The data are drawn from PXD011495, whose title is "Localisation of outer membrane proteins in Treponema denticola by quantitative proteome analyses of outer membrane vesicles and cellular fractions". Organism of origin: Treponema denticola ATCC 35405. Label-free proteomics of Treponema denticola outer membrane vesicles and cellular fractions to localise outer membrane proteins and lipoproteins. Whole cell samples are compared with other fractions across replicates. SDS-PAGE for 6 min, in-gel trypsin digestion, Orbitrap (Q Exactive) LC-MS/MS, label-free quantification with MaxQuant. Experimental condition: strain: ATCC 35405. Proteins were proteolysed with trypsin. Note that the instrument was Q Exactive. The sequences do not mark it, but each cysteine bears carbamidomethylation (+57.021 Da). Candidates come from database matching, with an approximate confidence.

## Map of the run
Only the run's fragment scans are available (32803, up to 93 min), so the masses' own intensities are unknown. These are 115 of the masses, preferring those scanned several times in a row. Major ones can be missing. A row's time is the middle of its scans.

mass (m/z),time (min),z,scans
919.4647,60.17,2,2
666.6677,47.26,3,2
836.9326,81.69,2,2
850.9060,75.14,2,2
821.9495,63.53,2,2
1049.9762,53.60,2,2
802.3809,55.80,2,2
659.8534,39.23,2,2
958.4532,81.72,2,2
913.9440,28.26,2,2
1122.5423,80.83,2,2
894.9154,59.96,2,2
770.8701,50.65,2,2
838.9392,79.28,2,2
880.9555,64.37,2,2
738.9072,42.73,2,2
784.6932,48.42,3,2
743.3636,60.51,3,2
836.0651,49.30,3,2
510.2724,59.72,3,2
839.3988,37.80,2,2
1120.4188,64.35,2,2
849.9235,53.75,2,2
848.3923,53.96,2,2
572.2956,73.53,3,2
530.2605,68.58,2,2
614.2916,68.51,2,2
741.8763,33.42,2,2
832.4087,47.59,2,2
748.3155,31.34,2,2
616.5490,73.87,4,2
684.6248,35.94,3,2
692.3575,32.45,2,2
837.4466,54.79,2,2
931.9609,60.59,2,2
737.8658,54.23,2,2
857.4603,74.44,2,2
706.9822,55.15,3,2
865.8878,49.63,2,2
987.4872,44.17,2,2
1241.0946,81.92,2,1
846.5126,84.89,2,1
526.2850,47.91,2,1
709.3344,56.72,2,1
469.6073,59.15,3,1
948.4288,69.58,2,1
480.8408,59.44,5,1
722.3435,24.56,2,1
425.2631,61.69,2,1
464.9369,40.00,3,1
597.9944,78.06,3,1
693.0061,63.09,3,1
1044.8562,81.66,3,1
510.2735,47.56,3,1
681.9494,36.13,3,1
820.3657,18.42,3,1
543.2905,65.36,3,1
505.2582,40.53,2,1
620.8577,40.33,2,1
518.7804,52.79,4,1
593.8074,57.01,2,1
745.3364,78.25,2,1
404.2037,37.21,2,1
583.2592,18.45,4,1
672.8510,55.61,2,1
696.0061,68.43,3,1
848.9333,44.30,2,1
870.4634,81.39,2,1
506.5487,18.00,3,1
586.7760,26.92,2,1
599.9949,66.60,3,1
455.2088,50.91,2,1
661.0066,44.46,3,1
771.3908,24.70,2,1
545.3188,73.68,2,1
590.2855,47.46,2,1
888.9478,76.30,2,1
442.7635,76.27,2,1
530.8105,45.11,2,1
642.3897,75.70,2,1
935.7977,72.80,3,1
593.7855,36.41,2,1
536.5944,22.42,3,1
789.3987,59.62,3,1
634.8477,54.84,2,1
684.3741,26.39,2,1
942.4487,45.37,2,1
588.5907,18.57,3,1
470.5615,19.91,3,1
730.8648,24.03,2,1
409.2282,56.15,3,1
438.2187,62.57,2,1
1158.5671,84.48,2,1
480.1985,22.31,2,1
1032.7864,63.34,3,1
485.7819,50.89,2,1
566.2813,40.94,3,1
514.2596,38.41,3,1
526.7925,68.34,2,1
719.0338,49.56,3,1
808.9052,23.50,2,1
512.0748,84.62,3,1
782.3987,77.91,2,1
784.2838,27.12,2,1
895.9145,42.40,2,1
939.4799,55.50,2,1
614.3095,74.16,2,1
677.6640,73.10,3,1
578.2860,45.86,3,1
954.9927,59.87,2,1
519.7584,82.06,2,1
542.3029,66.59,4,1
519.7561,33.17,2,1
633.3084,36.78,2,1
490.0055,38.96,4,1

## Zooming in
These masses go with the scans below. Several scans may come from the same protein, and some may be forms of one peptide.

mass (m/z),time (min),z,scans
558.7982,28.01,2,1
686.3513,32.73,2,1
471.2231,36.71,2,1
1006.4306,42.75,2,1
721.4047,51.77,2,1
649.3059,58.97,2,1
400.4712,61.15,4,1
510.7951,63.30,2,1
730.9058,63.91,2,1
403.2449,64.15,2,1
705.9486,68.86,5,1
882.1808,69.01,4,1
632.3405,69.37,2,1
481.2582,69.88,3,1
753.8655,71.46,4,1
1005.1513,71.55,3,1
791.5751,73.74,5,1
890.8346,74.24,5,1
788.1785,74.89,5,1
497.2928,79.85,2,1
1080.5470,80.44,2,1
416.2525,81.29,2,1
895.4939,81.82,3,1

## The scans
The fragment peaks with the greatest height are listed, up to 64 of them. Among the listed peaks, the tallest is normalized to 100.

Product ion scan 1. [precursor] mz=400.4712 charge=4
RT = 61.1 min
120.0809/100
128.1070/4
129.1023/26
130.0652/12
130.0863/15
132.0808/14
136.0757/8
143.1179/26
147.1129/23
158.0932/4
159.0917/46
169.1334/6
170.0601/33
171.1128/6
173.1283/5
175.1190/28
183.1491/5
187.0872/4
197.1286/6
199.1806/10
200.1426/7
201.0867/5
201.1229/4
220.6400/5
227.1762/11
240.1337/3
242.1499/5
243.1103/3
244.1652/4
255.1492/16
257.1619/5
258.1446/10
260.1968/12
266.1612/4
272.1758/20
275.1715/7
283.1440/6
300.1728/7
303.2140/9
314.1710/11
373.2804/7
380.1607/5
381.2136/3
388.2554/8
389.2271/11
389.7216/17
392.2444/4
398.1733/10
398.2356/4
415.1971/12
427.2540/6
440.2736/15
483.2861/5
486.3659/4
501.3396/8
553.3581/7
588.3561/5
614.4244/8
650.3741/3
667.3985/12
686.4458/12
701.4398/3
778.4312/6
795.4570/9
Identified fragments: 175.1190 y_1 +R, 303.2140 y_2 +K, 440.2736 y_3 +H, 220.6400 y_3++, 553.3581 y_4 +I, 667.3985 y_5 +N, 795.4570 y_6 +Q, 398.2356 y_6++, 483.2861 y_8++ +GI, 300.1728 b_2 +WL, 415.1971 b_3 +D, 158.0932 y_1-NH3, 650.3741 y_5-NH3, 778.4312 y_6-NH3, 389.7216 y_6-NH3++, 272.1758 a_2, 143.1179 internal-GI-CO, 171.1128 internal-GI, 242.1499 internal-IQ, 243.1103 internal-QN, 266.1612 internal-HK, 120.0809 Imm-F, 159.0917 Imm-W
Rank 1: WLDAFGIQNIHKR as its M+1 isotope, 99%

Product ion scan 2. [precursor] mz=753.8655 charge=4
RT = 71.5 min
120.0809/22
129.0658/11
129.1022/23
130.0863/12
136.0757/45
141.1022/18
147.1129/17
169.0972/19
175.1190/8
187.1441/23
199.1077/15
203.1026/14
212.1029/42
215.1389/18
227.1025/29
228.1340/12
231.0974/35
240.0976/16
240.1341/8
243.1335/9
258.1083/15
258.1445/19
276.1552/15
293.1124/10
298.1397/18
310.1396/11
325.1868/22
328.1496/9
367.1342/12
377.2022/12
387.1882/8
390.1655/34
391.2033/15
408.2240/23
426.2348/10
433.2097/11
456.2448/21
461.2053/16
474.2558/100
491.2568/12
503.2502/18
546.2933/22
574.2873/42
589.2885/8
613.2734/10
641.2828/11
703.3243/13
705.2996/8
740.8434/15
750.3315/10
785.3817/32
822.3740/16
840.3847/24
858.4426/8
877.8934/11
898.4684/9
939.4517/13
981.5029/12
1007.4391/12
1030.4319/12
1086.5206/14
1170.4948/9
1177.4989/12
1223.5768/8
Identified fragments: 147.1129 y_1 +K, 276.1552 y_2 +E, 377.2022 y_3 +T, 474.2558 y_4 +P, 589.2885 y_5 +D, 703.3243 y_6 +N, 840.3847 y_7 +H, 939.4517 y_8 +V, 1086.5206 y_9 +F, 1223.5768 y_10 +H, 740.8434 y_13++ +GEA, 822.3740 y_14++ +Y, 169.0972 b_2 +AP, 298.1397 b_3 +E, 461.2053 b_4 +Y, 574.2873 b_5 +L, 785.3817 b_7 +PN, 898.4684 b_8 +L, 129.1022 y_1-H2O, 130.0863 y_1-NH3, 258.1445 y_2-H2O, 456.2448 y_4-H2O, 877.8934 y_15-NH3++, 981.5029 b_9-H2O, 141.1022 a_2, 433.2097 a_4, 546.2933 a_5, 187.1441 internal-LT-CO, 199.1077 internal-PT, 203.1026 internal-TE-CO, 212.1029 internal-PN, 215.1389 internal-LT, 227.1025 internal-PE, 228.1340 internal-NL, 231.0974 internal-TE, 240.0976 internal-EQ-H2O, 243.1335 internal-IE, 258.1083 internal-EQ, 293.1124 internal-EY, 310.1396 internal-PTE-H2O, 325.1868 internal-LPN, 328.1496 internal-PTE, 367.1342 internal-HND, 390.1655 internal-PEY, 426.2348 internal-PNLT, 503.2502 internal-PEYL, 120.0809 Imm-F, 136.0757 Imm-Y
Rank 1: APEYLPNLTIEQYGEAHFVHNDPTEK, 99%

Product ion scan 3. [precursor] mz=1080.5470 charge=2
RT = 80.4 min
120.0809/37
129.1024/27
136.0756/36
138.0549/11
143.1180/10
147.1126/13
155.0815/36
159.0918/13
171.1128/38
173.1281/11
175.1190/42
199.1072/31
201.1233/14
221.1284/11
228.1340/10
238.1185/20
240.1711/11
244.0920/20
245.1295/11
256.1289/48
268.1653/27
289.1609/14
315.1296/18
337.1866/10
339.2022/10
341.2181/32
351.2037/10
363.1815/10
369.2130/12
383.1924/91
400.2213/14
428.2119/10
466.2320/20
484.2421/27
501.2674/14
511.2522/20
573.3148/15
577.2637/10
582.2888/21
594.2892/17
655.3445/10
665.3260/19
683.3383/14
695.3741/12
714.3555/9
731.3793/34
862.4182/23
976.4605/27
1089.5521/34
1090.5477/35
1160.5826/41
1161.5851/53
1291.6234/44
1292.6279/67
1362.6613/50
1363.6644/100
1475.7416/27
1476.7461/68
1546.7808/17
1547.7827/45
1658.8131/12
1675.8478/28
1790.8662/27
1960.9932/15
Identified fragments: 175.1190 y_1 +R, 289.1609 y_2 +N, 573.3148 y_5 +GNI, 731.3793 y_7 +GT, 862.4182 y_8 +M, 976.4605 y_9 +N, 1089.5521 y_10 +L, 1160.5826 y_11 +A, 1291.6234 y_12 +M, 1362.6613 y_13 +A, 1475.7416 y_14 +L, 1546.7808 y_15 +A, 199.1072 b_2 +TP, 256.1289 b_3 +G, 369.2130 b_4 +L, 484.2421 b_5 +D, 683.3383 b_7 +QA, 714.3555 y_7-NH3, 238.1185 b_3-H2O, 351.2037 b_4-H2O, 466.2320 b_5-H2O, 594.2892 b_6-H2O, 665.3260 b_7-H2O, 171.1128 a_2, 228.1340 a_3, 341.2181 a_4, 655.3445 a_7, 268.1653 internal-PGL, 315.1296 internal-DQA, 383.1924 internal-PGLD, 428.2119 internal-LDQA, 511.2522 internal-PGLDQ, 582.2888 internal-PGLDQA, 1090.5477 y_10 M+1, 1161.5851 y_11 M+1, 1292.6279 y_12 M+1, 1363.6644 y_13 M+1, 1476.7461 y_14 M+1, 1547.7827 y_15 M+1
Rank 1: TPGLDQALAMALNMGTGNINR as its M+2 isotope, 99%

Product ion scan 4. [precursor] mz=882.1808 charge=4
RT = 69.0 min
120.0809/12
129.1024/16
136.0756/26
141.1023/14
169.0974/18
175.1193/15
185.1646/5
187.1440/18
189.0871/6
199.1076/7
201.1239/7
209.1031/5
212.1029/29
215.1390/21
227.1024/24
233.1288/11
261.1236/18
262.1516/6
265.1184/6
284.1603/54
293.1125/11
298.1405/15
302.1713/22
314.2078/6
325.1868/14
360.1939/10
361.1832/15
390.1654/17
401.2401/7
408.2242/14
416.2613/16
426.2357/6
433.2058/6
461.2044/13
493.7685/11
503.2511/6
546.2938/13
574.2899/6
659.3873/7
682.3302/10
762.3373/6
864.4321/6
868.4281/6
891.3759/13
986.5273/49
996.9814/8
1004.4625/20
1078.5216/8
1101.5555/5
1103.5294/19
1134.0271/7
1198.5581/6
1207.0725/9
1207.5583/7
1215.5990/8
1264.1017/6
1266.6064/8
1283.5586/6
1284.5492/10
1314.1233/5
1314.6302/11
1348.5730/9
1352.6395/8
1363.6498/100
Compared with scan 2, the neutral mass is about 513.26 Da heavier. The peaks in common include that scan's b_2, b_3, b_4 and b_5.
Identified fragments: 175.1193 y_1 +R, 416.2613 y_3 +IQ, 659.3873 y_5 +KD, 986.5273 y_8 +PTE, 493.7685 y_8++, 1101.5555 y_9 +D, 1215.5990 y_10 +N, 868.4281 y_14++, 996.9814 y_17++ +GEA, 1078.5216 y_18++ +Y, 1207.5583 y_20++ +EQ(+0.98), 1264.1017 y_21++ +I, 1314.6302 y_22++ +T, 169.0974 b_2 +AP, 298.1405 b_3 +E, 461.2044 b_4 +Y, 574.2899 b_5 +L, 1134.0271 y_19-H2O++, 141.1023 a_2, 433.2058 a_4, 546.2938 a_5, 325.1868 internal-LPN, 390.1654 internal-PEY, 426.2357 internal-PNLT, 503.2511 internal-PEYL, 120.0809 Imm-F, 136.0756 Imm-Y
Rank 1: APEYLPNLTIEQ(+0.98)YGEAHFVHNDPTEKDIQR, 55%; or APEYLPNLTIEQYGEAHFVHNDPTEKDIQR as its M+1 isotope, 25%; or APEYLPN(+0.98)LTIEQYGEAHFVHNDPTEKDIQR, 15%

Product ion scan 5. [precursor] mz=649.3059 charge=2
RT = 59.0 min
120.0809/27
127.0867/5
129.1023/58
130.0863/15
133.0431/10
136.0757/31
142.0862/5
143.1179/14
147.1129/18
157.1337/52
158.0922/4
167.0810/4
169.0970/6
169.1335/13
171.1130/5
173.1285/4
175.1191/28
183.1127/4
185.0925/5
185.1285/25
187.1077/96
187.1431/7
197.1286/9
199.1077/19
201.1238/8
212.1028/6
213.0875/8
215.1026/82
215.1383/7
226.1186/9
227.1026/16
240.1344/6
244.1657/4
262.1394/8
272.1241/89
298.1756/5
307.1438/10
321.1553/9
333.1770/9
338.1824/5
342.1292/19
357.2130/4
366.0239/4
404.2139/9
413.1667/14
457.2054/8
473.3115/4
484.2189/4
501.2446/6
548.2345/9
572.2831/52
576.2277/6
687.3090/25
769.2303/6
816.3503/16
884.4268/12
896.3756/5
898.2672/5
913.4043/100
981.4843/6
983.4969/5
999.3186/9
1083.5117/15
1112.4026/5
Identified fragments: 175.1191 y_1 +R, 338.1824 y_2 +Y, 501.2446 y_3 +Y, 572.2831 y_4 +A, 687.3090 y_5 +D, 816.3503 y_6 +E, 913.4043 y_7 +P, 457.2054 y_7++, 1083.5117 y_9 +GL, 215.1026 b_2 +DV, 272.1241 b_3 +G, 158.0922 y_1-NH3, 321.1553 y_2-NH3, 484.2189 y_3-NH3, 896.3756 y_7-NH3, 187.1077 a_2, 143.1179 internal-GL-CO, 171.1130 internal-GL, 199.1077 internal-PE-CO, 227.1026 internal-PE, 342.1292 internal-PED, 413.1667 internal-PEDA, 576.2277 internal-PEDAY, 136.0757 Imm-Y
Rank 1: DVGLPEDAYYR, 99%

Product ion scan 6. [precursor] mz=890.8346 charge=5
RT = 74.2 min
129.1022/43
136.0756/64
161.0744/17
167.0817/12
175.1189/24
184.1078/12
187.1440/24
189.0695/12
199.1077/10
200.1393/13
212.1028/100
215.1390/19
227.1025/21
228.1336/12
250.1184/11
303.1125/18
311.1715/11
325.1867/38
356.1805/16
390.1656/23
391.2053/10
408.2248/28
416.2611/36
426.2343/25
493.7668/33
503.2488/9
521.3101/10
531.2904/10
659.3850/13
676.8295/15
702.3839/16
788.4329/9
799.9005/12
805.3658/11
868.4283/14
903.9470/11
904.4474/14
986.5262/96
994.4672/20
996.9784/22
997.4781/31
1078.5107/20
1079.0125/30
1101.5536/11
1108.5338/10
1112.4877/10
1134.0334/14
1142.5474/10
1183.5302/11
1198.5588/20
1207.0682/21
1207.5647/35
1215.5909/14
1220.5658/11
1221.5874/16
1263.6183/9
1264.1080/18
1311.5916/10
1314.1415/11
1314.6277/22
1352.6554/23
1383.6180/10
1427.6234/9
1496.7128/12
Identified fragments: 175.1189 y_1 +R, 416.2611 y_3 +IQ, 531.2904 y_4 +D, 659.3850 y_5 +K, 788.4329 y_6 +E, 986.5262 y_8 +PT, 493.7668 y_8++, 1101.5536 y_9 +D, 1215.5909 y_10 +N, 1352.6554 y_11 +H, 676.8295 y_11++, 799.9005 y_13++ +FV, 868.4283 y_14++ +H, 903.9470 y_15++ +A, 996.9784 y_17++ +GE, 1078.5107 y_18++ +Y, 1142.5474 y_19++ +Q, 1207.0682 y_20++ +E, 1263.6183 y_21++ +I, 1314.1415 y_22++ +T, 189.0695 b_2 +GM, 303.1125 b_3 +N, 994.4672 b_9, 1220.5658 b_11 +PE, 1383.6180 b_12 +Y, 1496.7128 b_13 +L, 1198.5588 y_10-NH3, 1134.0334 y_19-NH3++, 161.0744 a_2, 184.1078 internal-PN-CO, 187.1440 internal-LT-CO, 199.1077 internal-PT, 200.1393 internal-KA, 212.1028 internal-PN, 215.1390 internal-LT, 227.1025 internal-PE, 228.1336 internal-NL, 325.1867 internal-LPN, 390.1656 internal-PEY, 426.2343 internal-KAPE, 503.2488 internal-PEYL, 136.0756 Imm-Y, 904.4474 y_15++ M+1, 997.4781 y_17++ M+1, 1079.0125 y_18++ M+1, 1207.5647 y_20++ M+1
Rank 1: GMNYSELKAPEYLPNLTIEQYGEAHFVHNDPTEKDIQR as its M+3 isotope, 95%

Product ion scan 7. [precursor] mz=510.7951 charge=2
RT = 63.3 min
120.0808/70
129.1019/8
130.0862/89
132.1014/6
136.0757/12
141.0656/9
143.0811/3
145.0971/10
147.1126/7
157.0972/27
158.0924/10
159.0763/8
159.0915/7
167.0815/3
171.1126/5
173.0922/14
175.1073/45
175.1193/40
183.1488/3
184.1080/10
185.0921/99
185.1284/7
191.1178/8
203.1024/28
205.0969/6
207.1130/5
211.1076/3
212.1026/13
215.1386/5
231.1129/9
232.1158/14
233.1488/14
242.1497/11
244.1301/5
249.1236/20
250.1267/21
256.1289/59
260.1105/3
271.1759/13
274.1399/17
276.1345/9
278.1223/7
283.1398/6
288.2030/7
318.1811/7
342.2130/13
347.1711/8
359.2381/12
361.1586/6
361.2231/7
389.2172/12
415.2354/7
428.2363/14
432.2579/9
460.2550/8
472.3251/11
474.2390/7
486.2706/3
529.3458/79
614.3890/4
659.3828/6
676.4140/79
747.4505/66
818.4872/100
Identified fragments: 175.1193 y_1 +R, 288.2030 y_2 +L, 359.2381 y_3 +A, 472.3251 y_4 +L, 529.3458 y_5 +G, 676.4140 y_6 +F, 747.4505 y_7 +A, 818.4872 y_8 +A, 203.1024 b_2 +TT, 274.1399 b_3 +A, 158.0924 y_1-NH3, 271.1759 y_2-NH3, 342.2130 y_3-NH3, 659.3828 y_6-NH3, 185.0921 b_2-H2O, 256.1289 b_3-H2O, 474.2390 b_5-H2O, 175.1073 a_2, 143.0811 internal-AA, 145.0971 internal-TA-CO, 171.1126 internal-GL, 173.0922 internal-TA, 185.1284 internal-LA, 205.0969 internal-FG, 242.1497 internal-GLA, 244.1301 internal-TAA, 276.1345 internal-AFG, 318.1811 internal-FGL, 347.1711 internal-AAFG, 389.2172 internal-AFGL, 120.0808 Imm-F
Rank 1: TTAAFGLALR, 99%

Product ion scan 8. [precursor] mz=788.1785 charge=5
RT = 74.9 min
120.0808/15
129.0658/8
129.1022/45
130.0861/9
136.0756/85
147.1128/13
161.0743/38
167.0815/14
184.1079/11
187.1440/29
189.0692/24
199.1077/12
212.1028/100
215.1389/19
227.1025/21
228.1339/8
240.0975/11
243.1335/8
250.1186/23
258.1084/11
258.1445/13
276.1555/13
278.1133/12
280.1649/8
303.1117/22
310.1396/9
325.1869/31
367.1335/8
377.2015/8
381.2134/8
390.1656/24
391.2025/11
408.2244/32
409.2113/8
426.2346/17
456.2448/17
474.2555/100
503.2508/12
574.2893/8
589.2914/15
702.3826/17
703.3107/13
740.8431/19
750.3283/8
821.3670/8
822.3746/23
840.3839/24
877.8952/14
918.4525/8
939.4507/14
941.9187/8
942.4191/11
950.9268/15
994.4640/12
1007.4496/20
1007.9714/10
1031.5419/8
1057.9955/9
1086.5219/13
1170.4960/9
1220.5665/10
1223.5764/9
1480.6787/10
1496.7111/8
Identified fragments: 147.1128 y_1 +K, 276.1555 y_2 +E, 377.2015 y_3 +T, 474.2555 y_4 +P, 840.3839 y_7 +HND, 939.4507 y_8 +V, 1086.5219 y_9 +F, 1223.5764 y_10 +H, 1480.6787 y_13 +GEA, 740.8431 y_13++, 822.3746 y_14++ +Y, 950.9268 y_16++ +EQ, 1057.9955 y_18++ +TI, 189.0692 b_2 +GM, 303.1117 b_3 +N, 994.4640 b_9, 1220.5665 b_11 +PE, 1496.7111 b_13 +YL, 129.1022 y_1-H2O, 130.0861 y_1-NH3, 258.1445 y_2-H2O, 456.2448 y_4-H2O, 877.8952 y_15-NH3++, 941.9187 y_16-H2O++, 942.4191 y_16-NH3++, 161.0743 a_2, 184.1079 internal-PN-CO, 187.1440 internal-LT-CO, 199.1077 internal-PT, 212.1028 internal-PN, 215.1389 internal-LT, 227.1025 internal-PE, 228.1339 internal-NL, 240.0975 internal-EQ-H2O, 243.1335 internal-EL, 250.1186 internal-NY-CO, 258.1084 internal-EQ, 278.1133 internal-NY, 325.1869 internal-LPN, 367.1335 internal-HND, 390.1656 internal-PEY, 426.2346 internal-KAPE, 503.2508 internal-PEYL, 120.0808 Imm-F, 136.0756 Imm-Y
Rank 1: GMNYSELKAPEYLPNLTIEQYGEAHFVHNDPTEK as its M+2 isotope, 95%

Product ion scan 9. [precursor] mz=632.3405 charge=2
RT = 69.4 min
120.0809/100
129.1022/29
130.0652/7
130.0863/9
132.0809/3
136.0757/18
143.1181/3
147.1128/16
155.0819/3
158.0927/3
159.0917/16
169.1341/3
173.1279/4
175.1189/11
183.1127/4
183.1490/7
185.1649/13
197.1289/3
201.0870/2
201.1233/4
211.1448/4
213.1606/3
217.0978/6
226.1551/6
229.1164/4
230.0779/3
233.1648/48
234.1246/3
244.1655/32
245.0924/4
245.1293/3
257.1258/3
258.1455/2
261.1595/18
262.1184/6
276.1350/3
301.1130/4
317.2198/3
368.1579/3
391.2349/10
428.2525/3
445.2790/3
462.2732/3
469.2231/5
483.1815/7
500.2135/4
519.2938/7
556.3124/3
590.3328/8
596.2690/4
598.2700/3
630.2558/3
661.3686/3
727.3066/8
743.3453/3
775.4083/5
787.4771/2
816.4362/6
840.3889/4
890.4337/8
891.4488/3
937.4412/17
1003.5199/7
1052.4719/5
Identified fragments: 147.1128 y_1 +K, 244.1655 y_2 +P, 391.2349 y_3 +F, 462.2732 y_4 +A, 519.2938 y_5 +G, 590.3328 y_6 +A, 661.3686 y_7 +A, 775.4083 y_8 +N, 890.4337 y_9 +D, 1003.5199 y_10 +L, 261.1595 b_2 +IF, 129.1022 y_1-H2O, 130.0863 y_1-NH3, 226.1551 y_2-H2O, 233.1648 a_2, 201.1233 internal-LD-CO, 229.1164 internal-LD, 230.0779 internal-DN, 245.1293 internal-FP, 257.1258 internal-NAA, 276.1350 internal-GAF, 301.1130 internal-DNA, 120.0809 Imm-F
Rank 1: IFLDNAAGAFPK, 99%

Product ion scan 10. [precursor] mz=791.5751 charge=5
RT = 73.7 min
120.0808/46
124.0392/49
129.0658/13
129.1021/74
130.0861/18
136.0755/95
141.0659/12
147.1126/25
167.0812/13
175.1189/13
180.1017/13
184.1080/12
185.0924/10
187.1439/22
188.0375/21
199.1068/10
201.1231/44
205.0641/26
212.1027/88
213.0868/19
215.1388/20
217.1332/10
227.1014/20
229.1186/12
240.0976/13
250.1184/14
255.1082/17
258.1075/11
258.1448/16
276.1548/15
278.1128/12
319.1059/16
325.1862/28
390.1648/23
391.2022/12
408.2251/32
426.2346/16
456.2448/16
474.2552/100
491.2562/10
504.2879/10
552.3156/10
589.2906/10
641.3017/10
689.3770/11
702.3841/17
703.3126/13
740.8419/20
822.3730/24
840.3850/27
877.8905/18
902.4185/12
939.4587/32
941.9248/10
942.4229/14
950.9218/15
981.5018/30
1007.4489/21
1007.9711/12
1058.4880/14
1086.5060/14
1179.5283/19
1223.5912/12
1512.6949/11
Identified fragments: 147.1126 y_1 +K, 276.1548 y_2 +E, 474.2552 y_4 +PT, 589.2906 y_5 +D, 703.3126 y_6 +N, 840.3850 y_7 +H, 939.4587 y_8 +V, 1086.5060 y_9 +F, 1223.5912 y_10 +H, 740.8419 y_13++ +GEA, 822.3730 y_14++ +Y, 950.9218 y_16++ +EQ, 1007.4489 y_17++ +I, 205.0641 b_2 +GM(+15.99), 319.1059 b_3 +N, 1512.6949 b_13, 129.1021 y_1-H2O, 130.0861 y_1-NH3, 258.1448 y_2-H2O, 180.1017 y_3-H2O++, 456.2448 y_4-H2O, 229.1186 y_4-NH3++, 877.8905 y_15-NH3++, 941.9248 y_16-H2O++, 942.4229 y_16-NH3++, 141.0659 b_2-CH4SO, 255.1082 b_3-CH4SO, 185.0924 internal-PN(+0.98)-CO, 187.1439 internal-LT-CO, 199.1068 internal-PT, 213.0868 internal-PN(+0.98), 215.1388 internal-LT, 227.1014 internal-PE, 240.0976 internal-EQ-H2O, 250.1184 internal-NY-CO, 258.1075 internal-EQ, 278.1128 internal-NY, 390.1648 internal-PEY, 426.2346 internal-KAPE, 120.0808 Imm-F, 136.0755 Imm-Y
Rank 1: GM(+15.99)NYSELKAPEYLPN(+0.98)LTIEQYGEAHFVHNDPTEK as its M+2 isotope, 55%; or GM(+15.99)NYSELKAPEYLPNLTIEQ(+0.98)YGEAHFVHNDPTEK as its M+2 isotope, 20%; or GM(+15.99)NYSELKAPEYLPNLTIEQYGEAHFVHNDPTEK as its M+3 isotope, 10%
The 1 Da shift has two readings: isotope or deamidation.

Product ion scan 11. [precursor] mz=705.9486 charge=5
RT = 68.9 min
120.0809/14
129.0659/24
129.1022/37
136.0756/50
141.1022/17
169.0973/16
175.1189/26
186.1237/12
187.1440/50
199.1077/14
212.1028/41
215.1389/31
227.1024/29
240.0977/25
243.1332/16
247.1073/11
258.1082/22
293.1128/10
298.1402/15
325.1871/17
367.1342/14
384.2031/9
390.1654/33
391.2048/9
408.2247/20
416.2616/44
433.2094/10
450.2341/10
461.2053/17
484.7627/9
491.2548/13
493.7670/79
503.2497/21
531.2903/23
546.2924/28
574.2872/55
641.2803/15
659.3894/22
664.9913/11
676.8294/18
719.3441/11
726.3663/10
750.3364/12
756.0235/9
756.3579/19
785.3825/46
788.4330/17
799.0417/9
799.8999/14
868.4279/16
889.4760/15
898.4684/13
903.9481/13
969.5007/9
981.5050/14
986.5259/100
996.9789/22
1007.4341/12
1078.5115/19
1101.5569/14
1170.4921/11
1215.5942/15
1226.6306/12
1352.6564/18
Identified fragments: 175.1189 y_1 +R, 416.2616 y_3 +IQ, 531.2903 y_4 +D, 659.3894 y_5 +K, 788.4330 y_6 +E, 889.4760 y_7 +T, 986.5259 y_8 +P, 493.7670 y_8++, 1101.5569 y_9 +D, 1215.5942 y_10 +N, 1352.6564 y_11 +H, 676.8294 y_11++, 726.3663 y_12++ +V, 799.8999 y_13++ +F, 868.4279 y_14++ +H, 903.9481 y_15++ +A, 996.9789 y_17++ +GE, 664.9913 y_17+++, 1078.5115 y_18++ +Y, 719.3441 y_18+++, 169.0973 b_2 +AP, 298.1402 b_3 +E, 461.2053 b_4 +Y, 574.2872 b_5 +L, 785.3825 b_7 +PN, 898.4684 b_8 +L, 969.5007 y_8-NH3, 484.7627 y_8-H2O++, 981.5050 b_9-H2O, 141.1022 a_2, 433.2094 a_4, 546.2924 a_5, 187.1440 internal-LT-CO, 199.1077 internal-PT, 212.1028 internal-PN, 215.1389 internal-LT, 227.1024 internal-PE, 240.0977 internal-EQ-H2O, 243.1332 internal-IE, 258.1082 internal-EQ, 293.1128 internal-EY, 325.1871 internal-LPN, 367.1342 internal-HND, 384.2031 internal-HFV, 390.1654 internal-PEY, 503.2497 internal-PEYL, 120.0809 Imm-F, 136.0756 Imm-Y
Rank 1: APEYLPNLTIEQYGEAHFVHNDPTEKDIQR as its M+1 isotope, 98%

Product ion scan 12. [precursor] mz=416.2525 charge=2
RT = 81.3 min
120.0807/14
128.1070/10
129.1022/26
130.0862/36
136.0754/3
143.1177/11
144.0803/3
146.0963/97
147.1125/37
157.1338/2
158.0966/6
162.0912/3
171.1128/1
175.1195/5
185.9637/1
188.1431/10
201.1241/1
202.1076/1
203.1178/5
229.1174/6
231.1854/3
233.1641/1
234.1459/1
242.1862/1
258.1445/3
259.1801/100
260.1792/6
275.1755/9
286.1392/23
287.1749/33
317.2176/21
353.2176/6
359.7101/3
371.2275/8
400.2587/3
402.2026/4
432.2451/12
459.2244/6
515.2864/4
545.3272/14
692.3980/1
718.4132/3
Identified fragments: 147.1125 y_1 +K, 317.2176 y_3 +GI, 432.2451 y_4 +D, 545.3272 y_5 +L, 692.3980 y_6 +F, 287.1749 b_2 +(+26.02)-LF, 400.2587 b_3 +L, 515.2864 b_4 +D, 129.1022 y_1-H2O, 130.0862 y_1-NH3, 242.1862 y_2-H2O, 259.1801 a_2, 143.1177 internal-GI-CO, 171.1128 internal-GI, 201.1241 internal-LD-CO, 229.1174 internal-LD, 286.1392 internal-LDG, 120.0807 Imm-F
Rank 1: (+26.02)-LFLDGIK, 80%; or something unlisted, 20%

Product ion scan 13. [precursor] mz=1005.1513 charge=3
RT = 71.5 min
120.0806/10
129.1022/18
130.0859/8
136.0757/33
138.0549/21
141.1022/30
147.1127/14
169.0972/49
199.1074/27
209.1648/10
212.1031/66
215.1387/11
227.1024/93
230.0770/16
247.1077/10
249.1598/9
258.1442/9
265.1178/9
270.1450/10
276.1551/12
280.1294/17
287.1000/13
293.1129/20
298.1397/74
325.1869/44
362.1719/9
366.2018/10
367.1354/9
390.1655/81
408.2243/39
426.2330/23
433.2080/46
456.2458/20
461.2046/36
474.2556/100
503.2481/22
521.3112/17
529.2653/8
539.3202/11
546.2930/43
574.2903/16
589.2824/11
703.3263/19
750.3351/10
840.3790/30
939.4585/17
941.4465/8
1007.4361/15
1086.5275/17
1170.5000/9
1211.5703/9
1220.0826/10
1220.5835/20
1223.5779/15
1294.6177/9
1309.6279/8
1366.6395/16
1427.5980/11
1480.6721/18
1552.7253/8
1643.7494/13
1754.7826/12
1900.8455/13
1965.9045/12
Identified fragments: 147.1127 y_1 +K, 276.1551 y_2 +E, 474.2556 y_4 +PT, 589.2824 y_5 +D, 703.3263 y_6 +N, 840.3790 y_7 +H, 939.4585 y_8 +V, 1086.5275 y_9 +F, 1223.5779 y_10 +H, 1294.6177 y_11 +A, 1480.6721 y_13 +GE, 1643.7494 y_14 +Y, 1900.8455 y_16 +EQ, 1220.0826 y_21++, 169.0972 b_2 +AP, 298.1397 b_3 +E, 461.2046 b_4 +Y, 574.2903 b_5 +L, 129.1022 y_1-H2O, 130.0859 y_1-NH3, 258.1442 y_2-H2O, 456.2458 y_4-H2O, 1754.7826 y_15-NH3, 1211.5703 y_21-NH3++, 280.1294 b_3-H2O, 1309.6279 b_23-H2O++, 141.1022 a_2, 270.1450 a_3, 433.2080 a_4, 546.2930 a_5, 199.1074 internal-PT, 212.1031 internal-PN, 215.1387 internal-LT, 227.1024 internal-PE, 230.0770 internal-ND, 265.1178 internal-EY-CO, 293.1129 internal-EY, 325.1869 internal-LPN, 367.1354 internal-HND, 390.1655 internal-PEY, 426.2330 internal-PNLT, 503.2481 internal-PEYL, 539.3202 internal-PNLTI, 120.0806 Imm-F, 136.0757 Imm-Y, 1220.5835 y_21++ M+1
Rank 1: APEYLPNLTIEQYGEAHFVHNDPTEK as its M+1 isotope, 98%

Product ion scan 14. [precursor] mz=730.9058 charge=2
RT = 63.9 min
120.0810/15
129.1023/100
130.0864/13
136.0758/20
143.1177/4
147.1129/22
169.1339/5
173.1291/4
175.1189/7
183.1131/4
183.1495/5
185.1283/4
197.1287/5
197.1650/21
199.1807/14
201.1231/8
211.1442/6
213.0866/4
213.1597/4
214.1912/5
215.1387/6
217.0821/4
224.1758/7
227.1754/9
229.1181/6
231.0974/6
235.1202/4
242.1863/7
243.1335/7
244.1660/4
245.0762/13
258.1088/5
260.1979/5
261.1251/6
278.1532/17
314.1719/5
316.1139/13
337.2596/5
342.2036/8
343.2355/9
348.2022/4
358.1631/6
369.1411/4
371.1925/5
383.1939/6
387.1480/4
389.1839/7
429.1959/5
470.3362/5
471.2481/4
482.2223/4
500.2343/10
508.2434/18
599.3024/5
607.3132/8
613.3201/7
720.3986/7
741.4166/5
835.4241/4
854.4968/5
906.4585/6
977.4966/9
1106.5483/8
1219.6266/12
Identified fragments: 147.1129 y_1 +K, 278.1532 y_2 +M, 508.2434 y_4 +TE, 607.3132 y_5 +V, 720.3986 y_6 +L, 835.4241 y_7 +D, 906.4585 y_8 +A, 977.4966 y_9 +A, 1106.5483 y_10 +E, 1219.6266 y_11 +I, 242.1863 b_2 +KI, 741.4166 b_7, 854.4968 b_8 +L, 129.1023 y_1-H2O, 130.0864 y_1-NH3, 261.1251 y_2-NH3, 389.1839 y_3-H2O, 224.1758 b_2-H2O, 337.2596 b_3-H2O, 214.1912 a_2, 258.1088 internal-AAD, 314.1719 internal-IEA, 371.1925 internal-AADL, 387.1480 internal-EAAD
Rank 1: KIIEAADLVTEMK, 99%

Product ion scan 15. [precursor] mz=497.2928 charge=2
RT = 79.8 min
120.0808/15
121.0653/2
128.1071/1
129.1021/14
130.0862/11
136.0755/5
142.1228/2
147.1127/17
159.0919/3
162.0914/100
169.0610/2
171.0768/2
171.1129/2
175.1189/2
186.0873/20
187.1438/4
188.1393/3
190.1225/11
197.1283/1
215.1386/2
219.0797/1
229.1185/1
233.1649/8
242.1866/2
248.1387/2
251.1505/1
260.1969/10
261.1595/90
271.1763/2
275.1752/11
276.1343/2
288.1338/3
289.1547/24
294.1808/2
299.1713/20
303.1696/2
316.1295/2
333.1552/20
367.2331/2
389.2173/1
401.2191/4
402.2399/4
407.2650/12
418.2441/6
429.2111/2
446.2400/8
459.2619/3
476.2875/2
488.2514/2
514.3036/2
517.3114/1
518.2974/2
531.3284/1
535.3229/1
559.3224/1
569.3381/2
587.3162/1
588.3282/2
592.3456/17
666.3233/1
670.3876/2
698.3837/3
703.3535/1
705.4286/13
Identified fragments: 147.1127 y_1 +K, 260.1969 y_2 +L, 407.2650 y_3 +F, 535.3229 y_4 +Q, 592.3456 y_5 +G, 705.4286 y_6 +I, 289.1547 b_2 +(+26.02)-VY, 402.2399 b_3 +I, 459.2619 b_4 +G, 587.3162 b_5 +Q, 129.1021 y_1-H2O, 130.0862 y_1-NH3, 242.1866 y_2-H2O, 517.3114 y_4-H2O, 518.2974 y_4-NH3, 261.1595 a_2, 559.3224 a_5, 171.1129 internal-IG, 186.0873 internal-GQ, 248.1387 internal-QF-CO, 276.1343 internal-QF, 299.1713 internal-IGQ, 333.1552 internal-GQF, 389.2173 internal-QFL, 446.2400 internal-IGQF, 120.0808 Imm-F, 136.0755 Imm-Y
Rank 1: (+26.02)-VYIGQFLK, 90%

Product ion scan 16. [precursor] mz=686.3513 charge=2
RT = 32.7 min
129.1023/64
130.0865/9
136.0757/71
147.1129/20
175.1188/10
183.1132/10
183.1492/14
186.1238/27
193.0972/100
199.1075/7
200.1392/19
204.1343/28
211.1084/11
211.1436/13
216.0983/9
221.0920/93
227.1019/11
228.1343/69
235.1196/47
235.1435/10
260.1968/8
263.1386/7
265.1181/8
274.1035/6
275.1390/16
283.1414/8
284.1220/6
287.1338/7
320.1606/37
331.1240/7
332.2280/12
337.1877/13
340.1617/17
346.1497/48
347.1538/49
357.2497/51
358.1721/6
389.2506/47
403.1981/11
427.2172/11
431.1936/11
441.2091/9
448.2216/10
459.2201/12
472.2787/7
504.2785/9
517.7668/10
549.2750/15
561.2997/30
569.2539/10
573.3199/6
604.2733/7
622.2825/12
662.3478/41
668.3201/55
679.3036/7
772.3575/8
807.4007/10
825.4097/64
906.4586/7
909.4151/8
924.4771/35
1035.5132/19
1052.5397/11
Identified fragments: 147.1129 y_1 +K, 204.1343 y_2 +G, 332.2280 y_3 +K, 389.2506 y_4 +G, 504.2785 y_5 +D, 561.2997 y_6 +G, 662.3478 y_7 +T, 825.4097 y_8 +Y, 924.4771 y_9 +V, 1052.5397 y_10 +Q, 221.0920 b_2 +GY, 320.1606 b_3 +V, 448.2216 b_4 +Q, 129.1023 y_1-H2O, 130.0865 y_1-NH3, 186.1238 y_2-H2O, 807.4007 y_8-H2O, 1035.5132 y_10-NH3, 517.7668 y_10-H2O++, 431.1936 b_4-NH3, 193.0972 a_2, 200.1392 internal-VQ-CO, 228.1343 internal-VQ, 235.1435 internal-YV-CO, 263.1386 internal-YV, 265.1181 internal-YT, 274.1035 internal-TGD, 331.1240 internal-TGDG, 358.1721 internal-GDGK, 136.0757 Imm-Y
Rank 1: GYVQVYTGDGKGK, 99%

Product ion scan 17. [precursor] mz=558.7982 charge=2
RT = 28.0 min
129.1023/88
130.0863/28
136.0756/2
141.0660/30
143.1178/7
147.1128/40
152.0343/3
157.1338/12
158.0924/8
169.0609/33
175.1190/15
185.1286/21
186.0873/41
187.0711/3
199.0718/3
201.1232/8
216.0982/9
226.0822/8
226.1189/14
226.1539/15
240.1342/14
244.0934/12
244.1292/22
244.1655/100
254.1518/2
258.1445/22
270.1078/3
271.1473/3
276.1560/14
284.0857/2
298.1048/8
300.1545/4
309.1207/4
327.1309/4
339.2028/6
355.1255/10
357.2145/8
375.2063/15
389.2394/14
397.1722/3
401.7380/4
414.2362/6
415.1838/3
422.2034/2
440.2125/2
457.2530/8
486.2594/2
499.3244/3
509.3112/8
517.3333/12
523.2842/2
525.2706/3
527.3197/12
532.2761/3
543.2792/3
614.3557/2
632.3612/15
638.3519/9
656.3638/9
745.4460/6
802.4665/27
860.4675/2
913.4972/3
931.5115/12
Identified fragments: 147.1128 y_1 +K, 276.1560 y_2 +E, 389.2394 y_3 +I, 517.3333 y_4 +K, 632.3612 y_5 +D, 745.4460 y_6 +L, 802.4665 y_7 +G, 401.7380 y_7++, 931.5115 y_8 +E, 523.2842 y_9++ +N, 186.0873 b_2 +AN, 129.1023 y_1-H2O, 130.0863 y_1-NH3, 258.1445 y_2-H2O, 499.3244 y_4-H2O, 614.3557 y_5-H2O, 913.4972 y_8-H2O, 457.2530 y_8-H2O++, 169.0609 b_2-NH3, 298.1048 b_3-NH3, 355.1255 b_4-NH3, 158.0924 a_2, 300.1545 internal-EGL, 357.2145 internal-LDK, 414.2362 internal-GLDK, 415.1838 internal-EGLD, 486.2594 internal-DKIE
Rank 1: ANEGLDKIEK, 99%

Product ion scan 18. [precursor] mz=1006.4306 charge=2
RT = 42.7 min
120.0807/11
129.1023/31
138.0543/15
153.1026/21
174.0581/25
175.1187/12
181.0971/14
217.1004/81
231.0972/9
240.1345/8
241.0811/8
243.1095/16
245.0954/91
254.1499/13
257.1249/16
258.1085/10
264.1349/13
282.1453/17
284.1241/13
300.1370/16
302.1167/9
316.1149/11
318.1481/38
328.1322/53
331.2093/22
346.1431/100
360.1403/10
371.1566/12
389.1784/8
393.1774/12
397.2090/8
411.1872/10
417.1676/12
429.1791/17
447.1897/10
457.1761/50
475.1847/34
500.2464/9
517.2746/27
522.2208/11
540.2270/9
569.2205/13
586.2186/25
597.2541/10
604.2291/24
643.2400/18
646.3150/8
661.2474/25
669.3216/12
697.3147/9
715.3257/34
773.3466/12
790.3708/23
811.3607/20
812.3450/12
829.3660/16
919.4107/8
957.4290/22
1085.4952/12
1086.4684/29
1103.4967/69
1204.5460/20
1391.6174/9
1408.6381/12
Identified fragments: none made
Rank 1: no confident match

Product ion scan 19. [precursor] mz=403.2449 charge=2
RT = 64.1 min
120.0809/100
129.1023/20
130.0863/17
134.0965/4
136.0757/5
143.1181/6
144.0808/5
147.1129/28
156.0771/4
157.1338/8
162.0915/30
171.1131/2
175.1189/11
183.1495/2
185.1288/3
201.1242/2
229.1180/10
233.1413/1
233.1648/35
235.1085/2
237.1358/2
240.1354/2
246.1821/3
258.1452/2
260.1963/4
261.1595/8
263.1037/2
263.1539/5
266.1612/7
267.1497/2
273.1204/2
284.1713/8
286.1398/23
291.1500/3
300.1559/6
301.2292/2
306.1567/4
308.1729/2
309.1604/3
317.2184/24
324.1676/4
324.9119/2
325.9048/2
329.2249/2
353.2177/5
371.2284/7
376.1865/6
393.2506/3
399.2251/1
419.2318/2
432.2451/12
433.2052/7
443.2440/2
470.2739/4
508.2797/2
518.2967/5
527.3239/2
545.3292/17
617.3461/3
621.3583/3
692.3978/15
Identified fragments: 147.1129 y_1 +K, 260.1963 y_2 +I, 317.2184 y_3 +G, 432.2451 y_4 +D, 545.3292 y_5 +L, 692.3978 y_6 +F, 261.1595 b_2 +LF, 129.1023 y_1-H2O, 130.0863 y_1-NH3, 527.3239 y_5-H2O, 233.1648 a_2, 143.1181 internal-GI-CO, 171.1131 internal-GI, 201.1242 internal-LD-CO, 229.1180 internal-LD, 286.1398 internal-LDG, 376.1865 internal-FLD, 399.2251 internal-LDGI, 433.2052 internal-FLDG, 120.0809 Imm-F
Rank 1: LFLDGIK, 95%

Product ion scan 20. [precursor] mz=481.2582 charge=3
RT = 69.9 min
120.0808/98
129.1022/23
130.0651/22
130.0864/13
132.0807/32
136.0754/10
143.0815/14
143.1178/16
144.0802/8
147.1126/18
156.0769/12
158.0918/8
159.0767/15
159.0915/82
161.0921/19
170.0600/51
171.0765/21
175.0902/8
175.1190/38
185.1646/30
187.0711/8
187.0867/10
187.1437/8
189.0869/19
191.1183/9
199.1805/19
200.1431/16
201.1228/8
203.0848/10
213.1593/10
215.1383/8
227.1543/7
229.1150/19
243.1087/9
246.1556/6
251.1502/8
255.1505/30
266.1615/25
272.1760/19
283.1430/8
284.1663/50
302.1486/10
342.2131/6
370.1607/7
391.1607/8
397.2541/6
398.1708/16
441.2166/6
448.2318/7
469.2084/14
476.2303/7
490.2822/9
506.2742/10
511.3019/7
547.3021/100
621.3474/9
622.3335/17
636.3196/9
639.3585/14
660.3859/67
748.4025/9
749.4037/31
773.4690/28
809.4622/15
Identified fragments: 147.1126 y_1 +K, 284.1663 y_2 +H, 397.2541 y_3 +I, 511.3019 y_4 +N, 639.3585 y_5 +Q, 809.4622 y_7 +GI, 129.1022 y_1-H2O, 130.0864 y_1-NH3, 266.1615 y_2-H2O, 622.3335 y_5-NH3, 272.1760 a_2, 391.1607 internal-DAFG, 120.0808 Imm-F, 159.0915 Imm-W
Rank 1: WLDAFGIQNIHK, 99%

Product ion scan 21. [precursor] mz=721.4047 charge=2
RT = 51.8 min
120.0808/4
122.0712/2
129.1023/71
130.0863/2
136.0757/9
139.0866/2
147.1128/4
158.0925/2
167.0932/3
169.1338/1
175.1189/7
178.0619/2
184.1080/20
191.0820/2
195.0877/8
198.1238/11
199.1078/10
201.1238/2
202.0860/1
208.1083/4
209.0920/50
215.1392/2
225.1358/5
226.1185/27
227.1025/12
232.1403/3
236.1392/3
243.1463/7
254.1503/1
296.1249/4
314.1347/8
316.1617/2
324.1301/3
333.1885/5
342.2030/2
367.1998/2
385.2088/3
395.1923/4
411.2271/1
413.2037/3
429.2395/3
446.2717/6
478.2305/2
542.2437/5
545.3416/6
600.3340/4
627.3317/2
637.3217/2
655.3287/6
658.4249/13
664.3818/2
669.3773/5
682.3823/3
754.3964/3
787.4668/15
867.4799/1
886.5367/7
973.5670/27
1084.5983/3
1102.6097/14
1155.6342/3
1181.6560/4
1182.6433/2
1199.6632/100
Identified fragments: 175.1189 y_1 +R, 232.1403 y_2 +G, 333.1885 y_3 +T, 446.2717 y_4 +L, 545.3416 y_5 +V, 658.4249 y_6 +L, 787.4668 y_7 +E, 886.5367 y_8 +V, 973.5670 y_9 +S, 1102.6097 y_10 +E, 1199.6632 y_11 +P, 600.3340 y_11++, 664.3818 y_12++ +K, 243.1463 b_2 +NK, 158.0925 y_1-NH3, 316.1617 y_3-NH3, 1084.5983 y_10-H2O, 1181.6560 y_11-H2O, 1182.6433 y_11-NH3, 225.1358 b_2-H2O, 226.1185 b_2-NH3, 199.1078 internal-PE-CO, 209.0920 internal-PE-H2O, 215.1392 internal-LT, 227.1025 internal-PE, 296.1249 internal-PES-H2O, 314.1347 internal-PES, 342.2030 internal-VEL, 413.2037 internal-PESV, 542.2437 internal-PESVE, 655.3287 internal-PESVEL
Rank 1: NKPESVELVLTGR, 99%

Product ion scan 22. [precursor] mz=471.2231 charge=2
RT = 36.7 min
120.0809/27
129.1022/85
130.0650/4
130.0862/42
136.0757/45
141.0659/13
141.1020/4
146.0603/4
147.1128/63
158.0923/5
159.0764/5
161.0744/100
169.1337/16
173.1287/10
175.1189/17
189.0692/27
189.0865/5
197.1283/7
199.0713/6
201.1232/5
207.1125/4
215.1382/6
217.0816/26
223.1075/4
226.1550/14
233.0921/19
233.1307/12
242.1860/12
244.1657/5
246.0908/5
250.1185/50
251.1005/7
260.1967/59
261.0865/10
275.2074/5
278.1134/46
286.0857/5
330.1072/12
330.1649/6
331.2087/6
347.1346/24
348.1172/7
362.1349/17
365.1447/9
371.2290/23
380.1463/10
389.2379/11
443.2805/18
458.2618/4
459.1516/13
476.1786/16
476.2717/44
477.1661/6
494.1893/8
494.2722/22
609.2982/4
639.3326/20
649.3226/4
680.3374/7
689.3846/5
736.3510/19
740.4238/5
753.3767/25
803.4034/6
Identified fragments: 147.1128 y_1 +K, 260.1967 y_2 +L, 389.2379 y_3 +E, 476.2717 y_4 +S, 639.3326 y_5 +Y, 753.3767 y_6 +N, 189.0692 b_2 +GM, 129.1022 y_1-H2O, 130.0862 y_1-NH3, 242.1860 y_2-H2O, 371.2290 y_3-H2O, 458.2618 y_4-H2O, 736.3510 y_6-NH3, 286.0857 b_3-NH3, 161.0744 a_2, 189.0865 internal-SE-CO, 199.0713 internal-SE-H2O, 217.0816 internal-SE, 223.1075 internal-YS-CO, 233.0921 internal-YS-H2O, 246.0908 internal-MN, 250.1185 internal-NY-CO, 251.1005 internal-YS, 278.1134 internal-NY, 330.1649 internal-SEL, 347.1346 internal-NYS-H2O, 362.1349 internal-YSE-H2O, 365.1447 internal-NYS, 380.1463 internal-YSE, 494.1893 internal-NYSE, 136.0757 Imm-Y
Rank 1: GMNYSELK, 99%

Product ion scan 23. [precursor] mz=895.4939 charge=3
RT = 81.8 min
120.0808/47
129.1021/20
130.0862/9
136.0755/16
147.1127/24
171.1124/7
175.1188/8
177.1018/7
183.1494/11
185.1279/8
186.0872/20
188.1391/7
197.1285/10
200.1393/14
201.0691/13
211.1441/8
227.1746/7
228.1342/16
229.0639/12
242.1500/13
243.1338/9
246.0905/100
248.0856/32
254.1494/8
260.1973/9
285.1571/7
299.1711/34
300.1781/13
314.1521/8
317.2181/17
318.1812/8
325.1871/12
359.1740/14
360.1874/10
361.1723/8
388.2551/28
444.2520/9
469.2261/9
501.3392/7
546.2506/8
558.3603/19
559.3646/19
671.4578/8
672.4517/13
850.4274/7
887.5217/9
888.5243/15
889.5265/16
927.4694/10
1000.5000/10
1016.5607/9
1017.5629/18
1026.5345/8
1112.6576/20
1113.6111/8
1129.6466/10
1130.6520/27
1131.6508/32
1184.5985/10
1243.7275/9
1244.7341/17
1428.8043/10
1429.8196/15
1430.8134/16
Identified fragments: 147.1127 y_1 +K, 260.1973 y_2 +L, 1112.6576 y_10, 185.1279 b_2 +LA, 927.4694 b_9, 1026.5345 b_10 +V, 1184.5985 b_12 +TG, 129.1021 y_1-H2O, 130.0862 y_1-NH3, 120.0808 Imm-F
Rank 1: LAVFSHASNVTGFIQPIEEIASILK, 90%

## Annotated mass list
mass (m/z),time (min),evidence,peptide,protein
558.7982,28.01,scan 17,ANEGLDKIEK,cobO
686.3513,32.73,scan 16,GYVQVYTGDGKGK,cobO
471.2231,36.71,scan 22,GMNYSELK,cobO
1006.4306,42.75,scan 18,unknown,-
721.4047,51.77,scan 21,NKPESVELVLTGR,cobO
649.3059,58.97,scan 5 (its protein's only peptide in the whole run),DVGLPEDAYYR,"Oligopeptide/dipeptide ABC transporter, ATP-binding protein (Q73P13) (rests on one peptide)"
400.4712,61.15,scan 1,WLDAFGIQNIHKR as its M+1 isotope,cysteine desulfurase (Q73JP9)
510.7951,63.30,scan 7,TTAAFGLALR,cobO
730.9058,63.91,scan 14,KIIEAADLVTEMK,cobO
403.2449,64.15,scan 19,LFLDGIK,cysteine desulfurase (Q73JP9)
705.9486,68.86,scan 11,APEYLPNLTIEQYGEAHFVHNDPTEKDIQR as its M+1 isotope,cobO
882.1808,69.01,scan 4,APEYLPNLTIEQ(+0.98)YGEAHFVHNDPTEKDIQR (modification uncertain),cobO
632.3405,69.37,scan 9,IFLDNAAGAFPK,cysteine desulfurase (Q73JP9)
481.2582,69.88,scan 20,WLDAFGIQNIHK,cysteine desulfurase (Q73JP9)
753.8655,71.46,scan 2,APEYLPNLTIEQYGEAHFVHNDPTEK,cobO
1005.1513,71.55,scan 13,APEYLPNLTIEQYGEAHFVHNDPTEK as its M+1 isotope,cobO
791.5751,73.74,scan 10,GM(+15.99)NYSELKAPEYLPN(+0.98)LTIEQYGEAHFVHNDPTEK as its M+2 isotope (uncertain),cobO
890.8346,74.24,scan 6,GMNYSELKAPEYLPNLTIEQYGEAHFVHNDPTEKDIQR as its M+3 isotope,cobO
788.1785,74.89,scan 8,GMNYSELKAPEYLPNLTIEQYGEAHFVHNDPTEK as its M+2 isotope,cobO
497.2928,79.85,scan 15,(+26.02)-VYIGQFLK,cobO
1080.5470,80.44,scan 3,TPGLDQALAMALNMGTGNINR as its M+2 isotope,cysteine desulfurase (Q73JP9)
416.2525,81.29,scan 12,(+26.02)-LFLDGIK (uncertain),"cysteine desulfurase (Q73JP9), if the peptide is right"
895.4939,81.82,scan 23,LAVFSHASNVTGFIQPIEEIASILK,cysteine desulfurase (Q73JP9)

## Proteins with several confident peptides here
- Scans 1, 3, 9, 19, 20 and 23: 6 peptides of cysteine desulfurase (TDE_2460, Q73JP9). These scans cover residues 5-37, 146-170, 270-282 and 289-295 of its 388 residues. Scan 12 may belong here too.
- Scans 2, 4, 6, 7, 8, 10, 11, 13, 14, 15, 16, 17, 21 and 22: 11 peptides of corrinoid adenosyltransferase (cobO, Q73R81). These scans cover residues 4-26, 34-89, 124-136 and 141-153 of its 171 residues.